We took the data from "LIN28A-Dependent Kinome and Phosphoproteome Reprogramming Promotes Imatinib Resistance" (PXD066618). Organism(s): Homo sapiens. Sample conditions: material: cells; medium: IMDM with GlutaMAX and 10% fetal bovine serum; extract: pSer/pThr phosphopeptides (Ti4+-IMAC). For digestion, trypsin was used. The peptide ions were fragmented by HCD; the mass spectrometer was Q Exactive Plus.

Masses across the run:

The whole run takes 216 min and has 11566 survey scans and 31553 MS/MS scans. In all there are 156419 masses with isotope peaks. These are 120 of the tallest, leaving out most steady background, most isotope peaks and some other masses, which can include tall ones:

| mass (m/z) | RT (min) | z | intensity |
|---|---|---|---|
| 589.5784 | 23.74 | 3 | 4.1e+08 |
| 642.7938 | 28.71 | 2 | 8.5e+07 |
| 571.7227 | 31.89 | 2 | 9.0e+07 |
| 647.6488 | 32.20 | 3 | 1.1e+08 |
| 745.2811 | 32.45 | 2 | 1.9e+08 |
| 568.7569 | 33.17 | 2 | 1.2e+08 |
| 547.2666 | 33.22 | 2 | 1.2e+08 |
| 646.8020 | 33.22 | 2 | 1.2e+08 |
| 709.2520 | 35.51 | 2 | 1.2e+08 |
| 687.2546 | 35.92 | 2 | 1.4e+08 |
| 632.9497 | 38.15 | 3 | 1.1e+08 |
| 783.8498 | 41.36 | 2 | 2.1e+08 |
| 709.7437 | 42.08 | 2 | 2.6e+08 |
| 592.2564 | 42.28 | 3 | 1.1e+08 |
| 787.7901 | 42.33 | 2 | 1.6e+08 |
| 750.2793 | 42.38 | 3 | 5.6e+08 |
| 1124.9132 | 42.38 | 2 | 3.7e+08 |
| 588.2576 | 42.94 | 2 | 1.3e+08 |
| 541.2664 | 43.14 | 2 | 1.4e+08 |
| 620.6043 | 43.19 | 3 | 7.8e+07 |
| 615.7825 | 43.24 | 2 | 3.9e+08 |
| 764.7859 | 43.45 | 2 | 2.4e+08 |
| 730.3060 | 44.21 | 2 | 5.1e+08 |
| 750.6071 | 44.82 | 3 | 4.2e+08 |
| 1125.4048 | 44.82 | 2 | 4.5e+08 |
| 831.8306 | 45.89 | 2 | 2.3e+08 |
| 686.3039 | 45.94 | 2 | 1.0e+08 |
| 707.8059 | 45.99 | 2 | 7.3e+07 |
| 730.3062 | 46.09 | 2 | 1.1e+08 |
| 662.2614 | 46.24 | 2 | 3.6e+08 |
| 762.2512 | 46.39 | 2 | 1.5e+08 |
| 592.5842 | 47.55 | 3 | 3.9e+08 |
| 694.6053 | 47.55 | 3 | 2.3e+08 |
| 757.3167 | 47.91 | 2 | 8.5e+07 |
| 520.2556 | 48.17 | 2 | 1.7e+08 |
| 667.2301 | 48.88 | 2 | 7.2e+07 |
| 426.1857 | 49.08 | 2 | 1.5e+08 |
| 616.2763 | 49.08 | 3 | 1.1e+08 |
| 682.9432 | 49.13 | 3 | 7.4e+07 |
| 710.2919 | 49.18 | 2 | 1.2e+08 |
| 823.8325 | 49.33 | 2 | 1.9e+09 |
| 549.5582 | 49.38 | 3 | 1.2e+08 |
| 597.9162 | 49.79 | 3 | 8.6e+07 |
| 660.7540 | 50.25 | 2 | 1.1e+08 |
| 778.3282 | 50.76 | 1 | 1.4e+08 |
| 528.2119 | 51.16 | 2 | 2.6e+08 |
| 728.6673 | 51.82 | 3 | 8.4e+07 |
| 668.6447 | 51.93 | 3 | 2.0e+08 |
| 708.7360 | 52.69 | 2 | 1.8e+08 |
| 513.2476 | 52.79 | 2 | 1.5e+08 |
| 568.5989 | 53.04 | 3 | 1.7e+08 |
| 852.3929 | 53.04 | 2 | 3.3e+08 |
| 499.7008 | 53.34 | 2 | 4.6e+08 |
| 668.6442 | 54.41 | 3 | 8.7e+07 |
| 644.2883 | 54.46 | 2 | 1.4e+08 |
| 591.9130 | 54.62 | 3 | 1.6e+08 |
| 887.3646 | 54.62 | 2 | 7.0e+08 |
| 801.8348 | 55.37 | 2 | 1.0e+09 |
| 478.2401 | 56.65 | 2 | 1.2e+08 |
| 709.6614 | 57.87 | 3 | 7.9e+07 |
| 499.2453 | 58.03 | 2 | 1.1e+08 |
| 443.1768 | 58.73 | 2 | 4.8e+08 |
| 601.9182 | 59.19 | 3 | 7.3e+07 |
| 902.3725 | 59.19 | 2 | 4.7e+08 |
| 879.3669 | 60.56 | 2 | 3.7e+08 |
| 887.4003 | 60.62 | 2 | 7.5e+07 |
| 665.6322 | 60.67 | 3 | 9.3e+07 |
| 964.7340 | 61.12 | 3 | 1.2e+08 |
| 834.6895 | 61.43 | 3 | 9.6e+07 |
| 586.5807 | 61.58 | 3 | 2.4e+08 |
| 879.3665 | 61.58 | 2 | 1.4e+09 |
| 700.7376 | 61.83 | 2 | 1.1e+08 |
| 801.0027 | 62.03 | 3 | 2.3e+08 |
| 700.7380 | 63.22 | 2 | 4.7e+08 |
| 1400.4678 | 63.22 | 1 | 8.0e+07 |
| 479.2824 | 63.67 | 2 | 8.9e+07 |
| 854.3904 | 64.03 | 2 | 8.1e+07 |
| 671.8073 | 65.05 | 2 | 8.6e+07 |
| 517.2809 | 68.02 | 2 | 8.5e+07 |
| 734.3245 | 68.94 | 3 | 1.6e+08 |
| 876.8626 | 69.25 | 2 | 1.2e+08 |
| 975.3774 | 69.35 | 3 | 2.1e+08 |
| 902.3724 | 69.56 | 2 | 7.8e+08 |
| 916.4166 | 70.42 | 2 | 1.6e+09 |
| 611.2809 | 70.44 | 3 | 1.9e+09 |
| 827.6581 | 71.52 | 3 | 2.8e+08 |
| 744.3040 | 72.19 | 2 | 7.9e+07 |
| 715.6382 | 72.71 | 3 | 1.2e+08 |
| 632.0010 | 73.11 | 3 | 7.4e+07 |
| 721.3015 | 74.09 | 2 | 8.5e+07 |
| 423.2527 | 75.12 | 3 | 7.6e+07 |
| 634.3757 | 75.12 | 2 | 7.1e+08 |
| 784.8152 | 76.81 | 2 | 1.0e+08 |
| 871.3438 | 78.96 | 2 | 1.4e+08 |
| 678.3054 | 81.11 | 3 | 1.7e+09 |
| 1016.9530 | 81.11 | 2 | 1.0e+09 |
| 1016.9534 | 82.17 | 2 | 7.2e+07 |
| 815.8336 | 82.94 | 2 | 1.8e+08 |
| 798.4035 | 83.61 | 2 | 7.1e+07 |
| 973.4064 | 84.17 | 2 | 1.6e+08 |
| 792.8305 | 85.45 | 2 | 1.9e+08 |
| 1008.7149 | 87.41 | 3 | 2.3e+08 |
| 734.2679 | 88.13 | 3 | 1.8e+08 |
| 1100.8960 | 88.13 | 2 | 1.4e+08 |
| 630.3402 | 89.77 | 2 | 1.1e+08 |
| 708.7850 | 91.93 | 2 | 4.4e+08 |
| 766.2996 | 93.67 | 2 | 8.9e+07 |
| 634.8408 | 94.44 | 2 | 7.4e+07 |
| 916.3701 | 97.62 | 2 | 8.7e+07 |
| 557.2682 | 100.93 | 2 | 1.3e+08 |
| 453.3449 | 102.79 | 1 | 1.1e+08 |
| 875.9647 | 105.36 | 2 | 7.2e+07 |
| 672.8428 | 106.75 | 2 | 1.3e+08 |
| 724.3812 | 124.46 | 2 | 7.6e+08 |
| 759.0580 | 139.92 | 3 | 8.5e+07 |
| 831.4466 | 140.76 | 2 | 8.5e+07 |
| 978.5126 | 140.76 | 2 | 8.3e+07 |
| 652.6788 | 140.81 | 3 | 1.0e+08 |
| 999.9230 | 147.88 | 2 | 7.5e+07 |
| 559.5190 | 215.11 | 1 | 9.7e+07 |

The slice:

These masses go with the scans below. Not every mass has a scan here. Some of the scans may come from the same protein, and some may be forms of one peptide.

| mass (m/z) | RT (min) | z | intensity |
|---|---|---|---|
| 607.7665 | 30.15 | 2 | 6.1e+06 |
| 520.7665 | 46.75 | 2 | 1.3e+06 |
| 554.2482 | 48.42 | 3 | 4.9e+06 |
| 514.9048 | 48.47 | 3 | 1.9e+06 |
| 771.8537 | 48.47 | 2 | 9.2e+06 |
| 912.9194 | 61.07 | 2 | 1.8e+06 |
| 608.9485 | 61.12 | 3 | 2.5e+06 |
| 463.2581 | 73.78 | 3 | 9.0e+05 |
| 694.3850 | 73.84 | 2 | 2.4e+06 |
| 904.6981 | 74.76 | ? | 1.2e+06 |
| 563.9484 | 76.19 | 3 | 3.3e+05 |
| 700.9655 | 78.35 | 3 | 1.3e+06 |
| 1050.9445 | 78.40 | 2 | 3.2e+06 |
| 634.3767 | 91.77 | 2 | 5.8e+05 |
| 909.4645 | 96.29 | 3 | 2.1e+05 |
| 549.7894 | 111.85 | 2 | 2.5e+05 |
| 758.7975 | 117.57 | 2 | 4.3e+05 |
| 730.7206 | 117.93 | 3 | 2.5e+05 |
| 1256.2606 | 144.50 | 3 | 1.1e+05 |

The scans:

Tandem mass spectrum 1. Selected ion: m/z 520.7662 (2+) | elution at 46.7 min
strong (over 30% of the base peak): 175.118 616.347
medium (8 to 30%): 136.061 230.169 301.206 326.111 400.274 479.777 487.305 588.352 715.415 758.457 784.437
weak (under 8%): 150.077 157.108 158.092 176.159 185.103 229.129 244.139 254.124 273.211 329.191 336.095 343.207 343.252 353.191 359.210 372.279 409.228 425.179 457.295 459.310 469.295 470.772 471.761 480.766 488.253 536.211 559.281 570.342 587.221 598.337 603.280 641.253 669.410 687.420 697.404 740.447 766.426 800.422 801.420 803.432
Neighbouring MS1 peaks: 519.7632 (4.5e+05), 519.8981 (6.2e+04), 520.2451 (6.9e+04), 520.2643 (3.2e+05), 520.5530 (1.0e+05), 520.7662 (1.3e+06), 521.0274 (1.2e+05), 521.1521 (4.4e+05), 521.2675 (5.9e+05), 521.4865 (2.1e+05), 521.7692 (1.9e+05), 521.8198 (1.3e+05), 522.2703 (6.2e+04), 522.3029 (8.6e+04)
Assignments:
- 175.118: y1 +R
- 326.111: y2 +C[Trioxidation]
- 425.179: y3 +V
- 641.253: y5 +SE
- 301.206: b1 +[TMT6plex]-A
- 400.274: b2 +V
- 487.305: b3 +S
- 616.347: b4 +E
- 715.415: b5 +V
- 157.108: y1-H2O
- 158.092: y1-NH3
- 536.211: y4-H2O
- 469.295: b3-H2O
- 598.337: b4-H2O
- 697.404: b5-H2O
- 273.211: a1
- 372.279: a2
- 459.310: a3
- 588.352: a4
- 687.420: a5
- 230.169: intact tag
Proposed sequence: [TMT6plex]-AVSEVC[Trioxidation]R (confidence 0.90)

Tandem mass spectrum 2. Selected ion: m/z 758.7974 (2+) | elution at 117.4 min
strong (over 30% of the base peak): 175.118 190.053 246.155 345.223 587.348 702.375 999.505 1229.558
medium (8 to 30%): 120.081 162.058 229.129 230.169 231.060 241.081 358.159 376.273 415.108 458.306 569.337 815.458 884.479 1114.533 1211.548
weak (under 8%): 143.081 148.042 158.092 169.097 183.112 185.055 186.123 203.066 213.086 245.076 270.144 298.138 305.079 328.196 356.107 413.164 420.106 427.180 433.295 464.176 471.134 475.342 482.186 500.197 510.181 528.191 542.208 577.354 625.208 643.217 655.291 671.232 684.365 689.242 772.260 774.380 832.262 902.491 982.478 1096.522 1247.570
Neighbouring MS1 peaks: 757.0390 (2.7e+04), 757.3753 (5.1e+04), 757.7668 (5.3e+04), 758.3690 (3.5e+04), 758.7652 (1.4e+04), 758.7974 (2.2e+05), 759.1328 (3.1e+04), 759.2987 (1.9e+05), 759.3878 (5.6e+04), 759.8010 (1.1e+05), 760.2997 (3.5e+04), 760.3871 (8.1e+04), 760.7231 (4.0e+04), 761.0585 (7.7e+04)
Assignments:
- 175.118: y1 +R
- 246.155: y2 +A
- 345.223: y3 +V
- 458.306: y4 +L
- 587.348: y5 +E
- 702.375: y6 +D
- 815.458: y7 +L
- 190.053: b1 +[Acetyl]-M[Oxidation]
- 305.079: b2 +D
- 420.106: b3 +D
- 158.092: y1-NH3
- 229.129: y2-NH3
- 328.196: y3-NH3
- 569.337: y5-H2O
- 684.365: y6-H2O
- 884.479: y8-H3PO4
- 999.505: y9-H3PO4
- 1114.533: y10-H3PO4
- 1229.558: y11-H3PO4
- 241.081: b2-CH4SO
- 356.107: b3-CH4SO
- 471.134: b4-CH4SO
- 832.262: b7-H3PO4
- 162.058: a1
- 203.066: internal-DD-CO
- 231.060: internal-DD
- 245.076: internal-DE
- 358.159: internal-LDE
Proposed sequence: [Acetyl]-M[Oxidation]DDDS[Phospho]LDELVAR (confidence 0.99)

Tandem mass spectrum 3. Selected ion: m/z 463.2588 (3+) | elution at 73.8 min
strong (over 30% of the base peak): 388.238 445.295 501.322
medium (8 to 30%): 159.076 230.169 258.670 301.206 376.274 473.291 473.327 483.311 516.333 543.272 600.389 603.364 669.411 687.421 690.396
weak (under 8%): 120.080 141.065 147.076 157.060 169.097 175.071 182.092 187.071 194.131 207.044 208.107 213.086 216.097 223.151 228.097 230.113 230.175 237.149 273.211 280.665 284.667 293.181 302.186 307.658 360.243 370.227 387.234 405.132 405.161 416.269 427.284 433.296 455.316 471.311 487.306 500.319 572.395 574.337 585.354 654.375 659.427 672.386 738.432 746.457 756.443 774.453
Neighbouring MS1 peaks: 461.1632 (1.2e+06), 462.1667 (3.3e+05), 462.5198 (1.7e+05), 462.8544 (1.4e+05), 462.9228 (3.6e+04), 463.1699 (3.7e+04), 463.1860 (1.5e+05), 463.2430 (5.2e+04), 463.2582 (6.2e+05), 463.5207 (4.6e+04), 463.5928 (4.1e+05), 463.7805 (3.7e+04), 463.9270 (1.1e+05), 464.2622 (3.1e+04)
Assignments:
- 376.274: y1 +K[TMT6plex]
- 543.272: y2 +S[Phospho]
- 307.658: y3++ +A
- 301.206: b1 +[TMT6plex]-A
- 388.238: b2 +S
- 501.322: b3 +L
- 600.389: b4 +V
- 687.421: b5 +S
- 774.453: b6 +S
- 445.295: y2-H3PO4
- 223.151: y2-H3PO4++
- 516.333: y3-H3PO4
- 258.670: y3-H3PO4++
- 603.364: y4-H3PO4
- 302.186: y4-H3PO4++
- 690.396: y5-H3PO4
- 370.227: b2-H2O
- 483.311: b3-H2O
- 669.411: b5-H2O
- 756.443: b6-H2O
- 273.211: a1
- 360.243: a2
- 473.327: a3
- 572.395: a4
- 659.427: a5
- 746.457: a6
- 141.065: internal-SA-H2O
- 147.076: internal-SS-CO
- 157.060: internal-SS-H2O
- 159.076: internal-SA
- 175.071: internal-SS
- 230.169: intact tag
Proposed sequence: [TMT6plex]-ASLVSSAS[Phospho]K[TMT6plex] (confidence 0.99)

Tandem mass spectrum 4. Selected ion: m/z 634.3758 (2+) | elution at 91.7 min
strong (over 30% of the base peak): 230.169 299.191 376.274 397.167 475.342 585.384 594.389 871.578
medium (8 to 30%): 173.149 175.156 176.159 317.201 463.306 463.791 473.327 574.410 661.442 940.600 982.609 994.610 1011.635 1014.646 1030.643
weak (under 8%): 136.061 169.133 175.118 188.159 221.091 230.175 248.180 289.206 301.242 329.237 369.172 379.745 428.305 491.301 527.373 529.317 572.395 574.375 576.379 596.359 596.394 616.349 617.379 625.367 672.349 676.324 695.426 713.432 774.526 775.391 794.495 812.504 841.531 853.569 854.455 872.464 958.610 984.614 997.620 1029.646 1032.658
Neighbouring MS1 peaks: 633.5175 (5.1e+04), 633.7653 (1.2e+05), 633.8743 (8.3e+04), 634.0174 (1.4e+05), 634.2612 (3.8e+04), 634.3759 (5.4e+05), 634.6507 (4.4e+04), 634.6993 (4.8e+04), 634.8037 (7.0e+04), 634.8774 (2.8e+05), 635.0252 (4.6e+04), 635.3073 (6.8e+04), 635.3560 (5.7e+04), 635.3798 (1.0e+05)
Assignments:
- 376.274: y1 +K[TMT6plex]
- 475.342: y2 +V
- 574.410: y3 +V
- 661.442: y4 +S
- 774.526: y5 +L
- 871.578: y6 +P
- 397.167: b1 +[TMT6plex]-S[Phospho]
- 853.569: y6-H2O
- 596.359: b4-H3PO4
- 676.324: b4-H2O
- 695.426: b5-H3PO4
- 775.391: b5-H2O
- 794.495: b6-H3PO4
- 369.172: a1
- 585.384: prec-H3PO4++
- 625.367: prec-H2O++
- 230.169: intact tag
Proposed sequence: [TMT6plex]-S[Phospho]PLSVVK[TMT6plex] (confidence 0.99)

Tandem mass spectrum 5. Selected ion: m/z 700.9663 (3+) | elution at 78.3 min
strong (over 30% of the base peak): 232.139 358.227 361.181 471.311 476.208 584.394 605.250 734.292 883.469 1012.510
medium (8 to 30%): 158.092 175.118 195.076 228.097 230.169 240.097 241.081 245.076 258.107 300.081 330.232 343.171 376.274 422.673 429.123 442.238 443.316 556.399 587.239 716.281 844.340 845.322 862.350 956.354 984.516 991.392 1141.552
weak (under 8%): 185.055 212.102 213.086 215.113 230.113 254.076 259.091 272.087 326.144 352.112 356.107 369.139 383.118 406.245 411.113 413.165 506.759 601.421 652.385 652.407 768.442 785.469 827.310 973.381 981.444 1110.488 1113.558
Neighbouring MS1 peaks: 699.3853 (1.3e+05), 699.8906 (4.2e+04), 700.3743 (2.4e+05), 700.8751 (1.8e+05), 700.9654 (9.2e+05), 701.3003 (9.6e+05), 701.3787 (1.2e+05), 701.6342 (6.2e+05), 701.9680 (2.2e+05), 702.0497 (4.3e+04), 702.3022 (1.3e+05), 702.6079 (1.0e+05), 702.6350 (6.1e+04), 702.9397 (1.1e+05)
Assignments:
- 175.118: y1 +R
- 232.139: y2 +G
- 361.181: y3 +E
- 476.208: y4 +D
- 605.250: y5 +E
- 734.292: y6 +E
- 862.350: y7 +Q
- 991.392: y8 +E
- 358.227: b1 +[TMT6plex]-Q
- 471.311: b2 +L
- 584.394: b3 +L
- 981.444: b6 +DS[Phospho]D
- 1110.488: b7 +E
- 158.092: y1-NH3
- 215.113: y2-NH3
- 343.171: y3-H2O
- 587.239: y5-H2O
- 716.281: y6-H2O
- 844.340: y7-H2O
- 845.322: y7-NH3
- 422.673: y7-H2O++
- 973.381: y8-H2O
- 768.442: b5-H3PO4
- 883.469: b6-H3PO4
- 1012.510: b7-H3PO4
- 1141.552: b8-H3PO4
- 330.232: a1
- 443.316: a2
- 556.399: a3
- 230.113: internal-EQ-CO
- 240.097: internal-EQ-H2O
- 241.081: internal-EE-H2O
- 245.076: internal-DE
- 258.107: internal-EQ
- 259.091: internal-EE
- 230.169: intact tag
Proposed sequence: [TMT6plex]-QLLDS[Phospho]DEEQEEDEGR (confidence 0.99)

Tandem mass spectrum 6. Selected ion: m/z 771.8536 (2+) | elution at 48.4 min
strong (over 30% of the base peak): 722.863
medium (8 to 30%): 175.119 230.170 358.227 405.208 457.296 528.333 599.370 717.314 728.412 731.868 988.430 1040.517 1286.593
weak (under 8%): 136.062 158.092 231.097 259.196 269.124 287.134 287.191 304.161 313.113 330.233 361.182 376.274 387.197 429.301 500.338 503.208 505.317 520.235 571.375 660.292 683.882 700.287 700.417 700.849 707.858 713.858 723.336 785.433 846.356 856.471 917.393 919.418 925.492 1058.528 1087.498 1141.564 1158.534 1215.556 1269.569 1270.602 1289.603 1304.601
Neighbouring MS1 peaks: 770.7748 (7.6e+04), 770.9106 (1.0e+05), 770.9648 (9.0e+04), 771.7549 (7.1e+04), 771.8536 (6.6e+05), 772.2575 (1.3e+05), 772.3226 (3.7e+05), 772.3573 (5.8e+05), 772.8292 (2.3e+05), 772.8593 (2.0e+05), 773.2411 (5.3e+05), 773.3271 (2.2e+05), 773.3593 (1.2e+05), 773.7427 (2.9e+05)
Assignments:
- 175.119: y1 +R
- 304.161: y2 +E
- 405.208: y3 +T
- 520.235: y4 +D
- 287.191: b1 +[TMT6plex]-G
- 358.227: b2 +A
- 457.296: b3 +V
- 528.333: b4 +A
- 599.370: b5 +A
- 728.412: b6 +E
- 785.433: b7 +G
- 856.471: b8 +A
- 158.092: y1-NH3
- 287.134: y2-NH3
- 387.197: y3-H2O
- 503.208: y4-NH3
- 660.292: y6-H3PO4
- 717.314: y7-H3PO4
- 846.356: y8-H3PO4
- 917.393: y9-H3PO4
- 988.430: y10-H3PO4
- 1087.498: y11-H3PO4
- 1158.534: y12-H3PO4
- 925.492: b9-H3PO4
- 1040.517: b10-H3PO4
- 1141.564: b11-H3PO4
- 1270.602: b12-H3PO4
- 259.196: a1
- 330.233: a2
- 429.301: a3
- 500.338: a4
- 571.375: a5
- 700.417: a6
- 722.863: prec-H3PO4++
- 231.097: internal-TE
- 230.170: intact tag
Proposed sequence: [TMT6plex]-GAVAAEGAS[Phospho]DTER (confidence 0.99)

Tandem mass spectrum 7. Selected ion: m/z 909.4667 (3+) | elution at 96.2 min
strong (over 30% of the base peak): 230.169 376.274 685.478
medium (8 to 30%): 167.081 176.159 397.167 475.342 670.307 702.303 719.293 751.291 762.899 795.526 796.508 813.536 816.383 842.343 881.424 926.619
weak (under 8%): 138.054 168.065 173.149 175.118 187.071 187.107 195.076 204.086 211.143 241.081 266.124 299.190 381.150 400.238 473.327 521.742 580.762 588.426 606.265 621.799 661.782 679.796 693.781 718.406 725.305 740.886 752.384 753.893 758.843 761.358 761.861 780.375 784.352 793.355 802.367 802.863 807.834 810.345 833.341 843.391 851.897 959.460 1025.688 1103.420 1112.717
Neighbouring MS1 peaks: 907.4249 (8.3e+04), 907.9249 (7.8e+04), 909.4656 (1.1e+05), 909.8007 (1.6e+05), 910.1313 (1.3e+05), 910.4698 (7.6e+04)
Assignments:
- 376.274: y1 +K[TMT6plex]
- 475.342: y2 +V
- 588.426: y3 +I
- 685.478: y4 +P
- 813.536: y5 +Q
- 926.619: y6 +I
- 1025.688: y7 +V
- 1112.717: y8 +S
- 397.167: b1 +[TMT6plex]-S[Phospho]
- 693.781: b11++
- 751.291: b12++ +D
- 807.834: b13++ +L
- 796.508: y5-NH3
- 400.238: b2-H3PO4
- 725.305: b5-H2O
- 1103.420: b9-H2O
- 580.762: b10-H3PO4++
- 702.303: b12-H3PO4++
- 758.843: b13-H3PO4++
- 802.367: b14-H3PO4++
- 842.343: b14-H2O++
- 851.897: b15-H3PO4++
- 187.107: internal-SV
- 211.143: internal-PI
- 266.124: internal-HQ
- 381.150: internal-HQD
- 230.169: intact tag
- 802.863: b14-H3PO4++ iso1
Proposed sequence: [TMT6plex]-S[Phospho]TSSAM[Oxidation]SGSHQDLSVIQPIVK[TMT6plex] (confidence 0.95)

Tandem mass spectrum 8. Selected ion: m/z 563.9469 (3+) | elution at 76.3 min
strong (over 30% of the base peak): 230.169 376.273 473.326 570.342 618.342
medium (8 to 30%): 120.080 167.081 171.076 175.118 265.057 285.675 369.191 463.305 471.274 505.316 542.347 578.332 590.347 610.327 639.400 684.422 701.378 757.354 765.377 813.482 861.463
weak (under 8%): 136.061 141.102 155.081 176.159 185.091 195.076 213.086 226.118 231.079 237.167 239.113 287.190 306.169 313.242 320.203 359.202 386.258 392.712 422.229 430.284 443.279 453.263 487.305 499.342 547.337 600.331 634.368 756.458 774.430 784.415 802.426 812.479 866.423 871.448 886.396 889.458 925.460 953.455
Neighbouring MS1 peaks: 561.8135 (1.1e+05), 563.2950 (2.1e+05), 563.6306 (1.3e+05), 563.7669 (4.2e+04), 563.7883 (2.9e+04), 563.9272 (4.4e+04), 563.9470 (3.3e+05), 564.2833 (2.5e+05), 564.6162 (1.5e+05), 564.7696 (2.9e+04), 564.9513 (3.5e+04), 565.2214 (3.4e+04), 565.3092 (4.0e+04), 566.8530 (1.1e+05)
Assignments:
- 376.273: y1 +K[TMT6plex]
- 473.326: y2 +P
- 237.167: y2++
- 369.191: y4++ +PS[Phospho]
- 925.460: y6 +TS
- 287.190: b1 +[TMT6plex]-G
- 471.274: b3 +PS
- 618.342: b4 +F
- 765.377: b5 +M[Oxidation]
- 866.423: b6 +T
- 953.455: b7 +S
- 542.347: y3-H3PO4
- 639.400: y4-H3PO4
- 320.203: y4-H3PO4++
- 453.263: b3-H2O
- 600.331: b4-H2O
- 701.378: b5-CH4SO
- 802.426: b6-CH4SO
- 889.458: b7-CH4SO
- 443.279: a3
- 590.347: a4
- 120.080: imm F
- 230.169: intact tag
Proposed sequence: [TMT6plex]-GPSFM[Oxidation]TSPS[Phospho]PK[TMT6plex] (confidence 0.99)

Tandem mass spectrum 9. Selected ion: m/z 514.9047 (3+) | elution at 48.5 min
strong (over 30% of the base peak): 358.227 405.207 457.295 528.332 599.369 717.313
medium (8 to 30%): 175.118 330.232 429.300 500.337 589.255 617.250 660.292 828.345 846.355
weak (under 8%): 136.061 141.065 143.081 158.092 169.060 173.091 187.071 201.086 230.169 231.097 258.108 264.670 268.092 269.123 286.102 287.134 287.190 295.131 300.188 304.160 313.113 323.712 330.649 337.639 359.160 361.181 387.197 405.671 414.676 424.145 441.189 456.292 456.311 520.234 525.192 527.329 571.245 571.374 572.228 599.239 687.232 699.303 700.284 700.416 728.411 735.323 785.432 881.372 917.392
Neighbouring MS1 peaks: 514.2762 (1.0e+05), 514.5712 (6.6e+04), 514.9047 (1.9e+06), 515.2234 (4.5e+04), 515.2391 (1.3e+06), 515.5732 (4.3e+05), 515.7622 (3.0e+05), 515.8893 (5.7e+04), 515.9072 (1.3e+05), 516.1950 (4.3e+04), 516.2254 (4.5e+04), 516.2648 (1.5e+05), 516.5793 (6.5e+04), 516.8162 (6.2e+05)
Same neutral mass as scan 6, in a different charge state and at about the same time. Shared peaks include scan 6's b4, b5, b6, b7, y1, y2, y3 and y4.
Assignments:
- 175.118: y1 +R
- 304.160: y2 +E
- 405.207: y3 +T
- 520.234: y4 +D
- 687.232: y5 +S[Phospho]
- 287.190: b1 +[TMT6plex]-G
- 358.227: b2 +A
- 457.295: b3 +V
- 528.332: b4 +A
- 599.369: b5 +A
- 728.411: b6 +E
- 785.432: b7 +G
- 158.092: y1-NH3
- 287.134: y2-NH3
- 387.197: y3-H2O
- 589.255: y5-H3PO4
- 295.131: y5-H3PO4++
- 660.292: y6-H3PO4
- 330.649: y6-H3PO4++
- 717.313: y7-H3PO4
- 359.160: y7-H3PO4++
- 846.355: y8-H3PO4
- 917.392: y9-H3PO4
- 330.232: a2
- 429.300: a3
- 500.337: a4
- 571.374: a5
- 700.416: a6
- 143.081: internal-AA
- 169.060: internal-EG-H2O
- 173.091: internal-AE-CO
- 187.071: internal-EG
- 201.086: internal-AE
- 231.097: internal-TE
- 258.108: internal-AEG
- 230.169: intact tag
Proposed sequence: [TMT6plex]-GAVAAEGAS[Phospho]DTER (confidence 0.99)

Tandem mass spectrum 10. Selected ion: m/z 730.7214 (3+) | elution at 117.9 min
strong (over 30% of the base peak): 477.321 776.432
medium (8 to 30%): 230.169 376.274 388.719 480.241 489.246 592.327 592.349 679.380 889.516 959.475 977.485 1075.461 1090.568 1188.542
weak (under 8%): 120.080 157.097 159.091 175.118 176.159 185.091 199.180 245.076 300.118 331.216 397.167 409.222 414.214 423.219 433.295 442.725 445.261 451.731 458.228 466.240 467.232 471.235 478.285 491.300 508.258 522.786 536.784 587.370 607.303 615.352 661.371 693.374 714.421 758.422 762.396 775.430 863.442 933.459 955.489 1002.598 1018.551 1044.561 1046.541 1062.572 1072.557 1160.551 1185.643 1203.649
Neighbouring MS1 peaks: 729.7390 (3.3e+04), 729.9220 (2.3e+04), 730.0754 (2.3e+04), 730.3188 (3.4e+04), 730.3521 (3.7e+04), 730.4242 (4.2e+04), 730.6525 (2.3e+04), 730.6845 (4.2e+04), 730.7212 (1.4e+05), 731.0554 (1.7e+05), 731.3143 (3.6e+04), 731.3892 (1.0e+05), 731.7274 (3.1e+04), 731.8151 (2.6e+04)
Assignments:
- 376.274: y1 +K[TMT6plex]
- 477.321: y2 +T
- 592.349: y3 +D
- 679.380: y4 +S
- 776.432: y5 +P
- 388.719: y5++
- 889.516: y6 +L
- 445.261: y6++
- 1002.598: y7 +L
- 331.216: b1 +[TMT6plex]-T
- 478.285: b2 +F
- 592.327: b3 +N
- 693.374: b4 +T
- 1075.461: b8
- 1188.542: b9 +L
- 661.371: y4-H2O
- 758.422: y5-H2O
- 762.396: b5-H3PO4
- 863.442: b6-H3PO4
- 977.485: b8-H3PO4
- 1090.568: b9-H3PO4
- 1203.649: b10-H3PO4
- 1160.551: a9
- 157.097: internal-PS-CO
- 185.091: internal-PS
- 300.118: internal-PSD
- 120.080: imm F
- 230.169: intact tag
Proposed sequence: [TMT6plex]-TFNTS[Phospho]TGGLLLPSDTK[TMT6plex] (confidence 0.80); alternatively [TMT6plex]-TFNTST[Phospho]GGLLLPSDTK[TMT6plex] (confidence 0.20)
The peaks do not settle the modification site.

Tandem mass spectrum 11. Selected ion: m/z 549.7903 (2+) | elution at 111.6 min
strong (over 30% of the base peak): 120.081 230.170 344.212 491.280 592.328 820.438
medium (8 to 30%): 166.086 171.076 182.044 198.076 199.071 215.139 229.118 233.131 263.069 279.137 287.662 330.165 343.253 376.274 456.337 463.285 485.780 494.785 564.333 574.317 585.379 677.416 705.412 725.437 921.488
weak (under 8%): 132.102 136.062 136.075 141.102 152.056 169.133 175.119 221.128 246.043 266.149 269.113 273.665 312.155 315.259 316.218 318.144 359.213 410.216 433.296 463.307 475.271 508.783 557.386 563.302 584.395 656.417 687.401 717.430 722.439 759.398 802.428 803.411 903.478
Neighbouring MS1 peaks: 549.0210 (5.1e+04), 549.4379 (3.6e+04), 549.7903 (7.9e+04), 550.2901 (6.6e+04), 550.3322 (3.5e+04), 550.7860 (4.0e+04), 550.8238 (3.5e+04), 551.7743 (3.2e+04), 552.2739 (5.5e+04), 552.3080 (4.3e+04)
Assignments:
- 132.102: y1 +I
- 279.137: y2 +M[Oxidation]
- 344.212: b1 +[TMT6plex]-N
- 491.280: b2 +F
- 592.328: b3 +T
- 705.412: b4 +L
- 820.438: b5 +D
- 215.139: y2-CH4SO
- 330.165: y3-CH4SO
- 574.317: b3-H2O
- 687.401: b4-H2O
- 802.428: b5-H2O
- 803.411: b5-NH3
- 903.478: b6-CH4SO
- 316.218: a1
- 463.285: a2
- 564.333: a3
- 677.416: a4
- 229.118: internal-LD
- 263.069: internal-DM[Oxidation]
- 120.081: imm F
- 230.170: intact tag
Proposed sequence: [TMT6plex]-NFTLDM[Oxidation]I (confidence 0.99)

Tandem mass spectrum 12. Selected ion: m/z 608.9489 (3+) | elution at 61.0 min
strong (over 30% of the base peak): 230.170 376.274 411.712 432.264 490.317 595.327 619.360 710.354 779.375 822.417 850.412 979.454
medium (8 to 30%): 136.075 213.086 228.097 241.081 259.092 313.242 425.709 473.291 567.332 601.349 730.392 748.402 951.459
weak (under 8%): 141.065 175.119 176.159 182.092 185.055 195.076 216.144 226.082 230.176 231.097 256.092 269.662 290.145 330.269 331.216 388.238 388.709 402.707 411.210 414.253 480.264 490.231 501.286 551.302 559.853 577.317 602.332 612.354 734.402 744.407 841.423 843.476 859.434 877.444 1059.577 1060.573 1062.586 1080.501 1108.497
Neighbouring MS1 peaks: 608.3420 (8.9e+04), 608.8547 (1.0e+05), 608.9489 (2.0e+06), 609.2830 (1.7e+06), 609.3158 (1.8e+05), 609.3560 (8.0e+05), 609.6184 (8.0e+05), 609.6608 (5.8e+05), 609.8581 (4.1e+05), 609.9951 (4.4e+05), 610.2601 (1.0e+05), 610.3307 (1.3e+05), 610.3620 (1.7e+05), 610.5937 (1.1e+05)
Assignments:
- 376.274: y1 +K[TMT6plex]
- 490.317: y2 +N
- 619.360: y3 +E
- 748.402: y4 +E
- 877.444: y5 +E
- 331.216: b1 +[TMT6plex]-T
- 432.264: b2 +T
- 595.327: b3 +Y
- 710.354: b4 +D
- 473.291: y2-NH3
- 601.349: y3-H2O
- 602.332: y3-NH3
- 730.392: y4-H2O
- 859.434: y5-H2O
- 414.253: b2-H2O
- 577.317: b3-H2O
- 779.375: b5-H3PO4
- 850.412: b6-H3PO4
- 979.454: b7-H3PO4
- 1108.497: b8-H3PO4
- 567.332: a3
- 231.097: internal-EE-CO
- 241.081: internal-EE-H2O
- 259.092: internal-EE
- 136.075: imm Y
- 230.170: intact tag
Proposed sequence: [TMT6plex]-TTYDS[Phospho]AEEENK[TMT6plex] (confidence 0.99)

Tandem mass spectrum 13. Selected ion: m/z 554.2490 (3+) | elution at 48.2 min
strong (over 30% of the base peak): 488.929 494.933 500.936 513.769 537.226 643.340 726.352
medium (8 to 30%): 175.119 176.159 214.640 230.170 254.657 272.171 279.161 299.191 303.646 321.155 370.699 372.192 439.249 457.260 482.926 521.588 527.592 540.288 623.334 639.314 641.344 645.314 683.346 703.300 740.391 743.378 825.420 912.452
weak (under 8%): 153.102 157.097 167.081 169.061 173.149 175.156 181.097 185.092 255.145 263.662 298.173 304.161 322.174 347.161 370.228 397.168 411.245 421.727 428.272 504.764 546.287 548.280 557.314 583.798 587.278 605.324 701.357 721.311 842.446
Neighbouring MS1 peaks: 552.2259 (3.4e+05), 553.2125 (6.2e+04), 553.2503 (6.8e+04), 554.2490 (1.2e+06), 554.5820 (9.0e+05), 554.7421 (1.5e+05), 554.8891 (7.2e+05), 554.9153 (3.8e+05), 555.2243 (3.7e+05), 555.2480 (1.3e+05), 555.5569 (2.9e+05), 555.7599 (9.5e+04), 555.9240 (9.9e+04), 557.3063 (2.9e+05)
Assignments:
- 175.119: y1 +R
- 272.171: y2 +P
- 428.272: y3 +R
- 214.640: y3++
- 557.314: y4 +E
- 279.161: y4++
- 743.378: y6 +GE
- 372.192: y6++
- 842.446: y7 +V
- 421.727: y7++
- 513.769: y9++ +PS
- 397.168: b1 +[TMT6plex]-S[Phospho]
- 255.145: y2-NH3
- 411.245: y3-NH3
- 540.288: y4-NH3
- 726.352: y6-NH3
- 825.420: y7-NH3
- 912.452: y8-NH3
- 504.764: y9-H2O++
- 548.280: y10-H3PO4++
- 583.798: y11-H3PO4++
- 370.228: b2-H3PO4
- 537.226: b3-H3PO4
- 721.311: b5-H3PO4
- 521.588: prec-H3PO4+++
- 230.170: intact tag
Proposed sequence: [TMT6plex]-S[Phospho]AS[Phospho]PSVGEERPR (confidence 0.90); alternatively [TMT6plex]-S[Phospho]ASPS[Phospho]VGEERPR (confidence 0.10)
The peaks do not settle the modification site.

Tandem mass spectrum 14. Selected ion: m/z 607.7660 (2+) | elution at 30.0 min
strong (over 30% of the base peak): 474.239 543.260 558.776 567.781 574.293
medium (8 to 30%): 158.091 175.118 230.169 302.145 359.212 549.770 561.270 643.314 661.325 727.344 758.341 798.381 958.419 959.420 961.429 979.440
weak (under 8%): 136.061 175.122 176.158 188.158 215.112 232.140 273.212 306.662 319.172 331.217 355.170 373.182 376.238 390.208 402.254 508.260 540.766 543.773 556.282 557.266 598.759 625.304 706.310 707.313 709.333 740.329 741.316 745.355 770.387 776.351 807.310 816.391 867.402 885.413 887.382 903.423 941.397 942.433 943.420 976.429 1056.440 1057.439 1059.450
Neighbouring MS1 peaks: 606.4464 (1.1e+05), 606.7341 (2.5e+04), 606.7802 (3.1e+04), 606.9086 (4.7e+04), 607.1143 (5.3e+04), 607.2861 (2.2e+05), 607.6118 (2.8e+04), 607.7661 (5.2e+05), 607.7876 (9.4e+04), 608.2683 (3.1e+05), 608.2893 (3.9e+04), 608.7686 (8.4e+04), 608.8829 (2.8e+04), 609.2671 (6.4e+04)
Assignments:
- 175.118: y1 +R
- 232.140: y2 +G
- 319.172: y3 +S
- 390.208: y4 +A
- 574.293: y6 +PS
- 359.212: b1 +[TMT6plex]-E
- 474.239: b2 +D
- 158.091: y1-NH3
- 215.112: y2-NH3
- 302.145: y3-NH3
- 373.182: y4-NH3
- 556.282: y6-H2O
- 557.266: y6-NH3
- 643.314: y7-H3PO4
- 758.341: y8-H3PO4
- 543.260: b3-H3PO4
- 727.344: b5-H3PO4
- 807.310: b5-H2O
- 798.381: b6-H3PO4
- 885.413: b7-H3PO4
- 942.433: b8-H3PO4
- 331.217: a1
- 558.776: prec-H3PO4++
- 598.759: prec-H2O++
- 230.169: intact tag
Proposed sequence: [TMT6plex]-EDS[Phospho]PSASGR (confidence 0.99)

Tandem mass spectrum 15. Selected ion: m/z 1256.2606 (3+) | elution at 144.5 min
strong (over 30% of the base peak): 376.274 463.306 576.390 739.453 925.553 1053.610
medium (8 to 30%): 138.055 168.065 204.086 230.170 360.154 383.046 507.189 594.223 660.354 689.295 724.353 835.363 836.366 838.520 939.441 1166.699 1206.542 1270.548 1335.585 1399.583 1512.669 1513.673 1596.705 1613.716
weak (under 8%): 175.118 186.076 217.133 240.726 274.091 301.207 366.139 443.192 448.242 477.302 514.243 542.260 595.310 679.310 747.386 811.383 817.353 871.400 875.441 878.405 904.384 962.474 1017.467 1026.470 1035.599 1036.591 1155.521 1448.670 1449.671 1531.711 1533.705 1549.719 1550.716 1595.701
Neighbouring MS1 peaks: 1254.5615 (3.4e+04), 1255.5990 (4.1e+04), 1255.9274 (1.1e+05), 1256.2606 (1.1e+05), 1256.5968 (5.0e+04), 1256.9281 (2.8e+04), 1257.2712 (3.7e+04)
Assignments:
- 376.274: y1 +K[TMT6plex]
- 463.306: y2 +S
- 576.390: y3 +I
- 739.453: y4 +Y
- 838.520: y5 +V
- 925.553: y6 +S
- 1053.610: y7 +Q
- 1166.699: y8 +I
- 724.353: b4
- 939.441: b6 +QS
- 1035.599: y7-H2O
- 1036.591: y7-NH3
- 1513.673: y23-NH3++
- 360.154: internal-PFD
- 507.189: internal-PFDM[Oxidation]
- 594.223: internal-PFDM[Oxidation]S
- 230.170: intact tag
Proposed sequence: [TMT6plex]-MFESQSEDELT[Phospho]PFDM[Oxidation]SIQC[Carbamidomethyl]IQSVYISK[TMT6plex] (confidence 0.60); alternatively [TMT6plex]-MFESQSEDELTPFDM[Oxidation]S[Phospho]IQC[Carbamidomethyl]IQSVYISK[TMT6plex] (confidence 0.20)
The peaks do not settle the modification site.

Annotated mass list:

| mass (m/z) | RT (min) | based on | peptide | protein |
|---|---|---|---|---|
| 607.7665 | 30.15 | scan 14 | [TMT6plex]-EDS[Phospho]PSASGR | PHRF1 |
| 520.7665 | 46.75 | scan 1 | [TMT6plex]-AVSEVC[Trioxidation]R | RO60 |
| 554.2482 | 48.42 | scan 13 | [TMT6plex]-S[Phospho]AS[Phospho]PSVGEERPR (site uncertain) | PHRF1 |
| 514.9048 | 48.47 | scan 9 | [TMT6plex]-GAVAAEGAS[Phospho]DTER | PHRF1 |
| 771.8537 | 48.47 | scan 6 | [TMT6plex]-GAVAAEGAS[Phospho]DTER | PHRF1 |
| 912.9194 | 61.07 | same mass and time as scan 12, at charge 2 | [TMT6plex]-TTYDS[Phospho]AEEENK[TMT6plex] | CLSPN |
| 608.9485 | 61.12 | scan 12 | [TMT6plex]-TTYDS[Phospho]AEEENK[TMT6plex] | CLSPN |
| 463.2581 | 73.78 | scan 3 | [TMT6plex]-ASLVSSAS[Phospho]K[TMT6plex] | CLSPN |
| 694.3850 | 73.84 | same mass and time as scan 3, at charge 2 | [TMT6plex]-ASLVSSAS[Phospho]K[TMT6plex] | CLSPN |
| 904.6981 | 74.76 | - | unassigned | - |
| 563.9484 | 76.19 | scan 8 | [TMT6plex]-GPSFM[Oxidation]TSPS[Phospho]PK[TMT6plex] | CLSPN |
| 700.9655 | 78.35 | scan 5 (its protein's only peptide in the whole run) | [TMT6plex]-QLLDS[Phospho]DEEQEEDEGR | TIMELESS (rests on one peptide) |
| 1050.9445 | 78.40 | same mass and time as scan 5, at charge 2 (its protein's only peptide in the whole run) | [TMT6plex]-QLLDS[Phospho]DEEQEEDEGR | TIMELESS (rests on one peptide) |
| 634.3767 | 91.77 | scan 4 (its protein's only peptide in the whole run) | [TMT6plex]-S[Phospho]PLSVVK[TMT6plex] | KDM4B (rests on one peptide) |
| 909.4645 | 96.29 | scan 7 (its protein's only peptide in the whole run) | [TMT6plex]-S[Phospho]TSSAM[Oxidation]SGSHQDLSVIQPIVK[TMT6plex] | RAB3IP (rests on one peptide) |
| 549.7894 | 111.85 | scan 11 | [TMT6plex]-NFTLDM[Oxidation]I | RO60 |
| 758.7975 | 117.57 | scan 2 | [Acetyl]-M[Oxidation]DDDS[Phospho]LDELVAR | PHRF1 |
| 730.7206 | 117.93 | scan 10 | [TMT6plex]-TFNTS[Phospho]TGGLLLPSDTK[TMT6plex] (site uncertain) | XRCC6 |
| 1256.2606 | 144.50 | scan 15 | [TMT6plex]-MFESQSEDELT[Phospho]PFDM[Oxidation]SIQC[Carbamidomethyl]IQSVYISK[TMT6plex] (site uncertain) | XRCC6 |

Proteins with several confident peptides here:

- Scans 1 and 11: 2 peptides of RNA-binding protein RO60 (RO60, P10155). These scans cover residues 114-120 and 532-538 of its 538 residues.
- Scans 2, 6, 9, 13 and 14: 4 peptides of PHD and RING finger domain-containing protein 1 (PHRF1, Q9P1Y6). These scans cover residues 1-12, 907-919, 1032-1043 and 1369-1377 of its 1649 residues.
- Scans 3, 8 and 12: 3 peptides of Claspin (CLSPN, Q9HAW4). These scans cover residues 79-89, 816-824 and 1308-1318 of its 1339 residues.
- Scans 10 and 15: 2 peptides of X-ray repair cross-complementing protein 6 (XRCC6, P12956). These scans cover residues 48-74 and 302-317 of its 609 residues.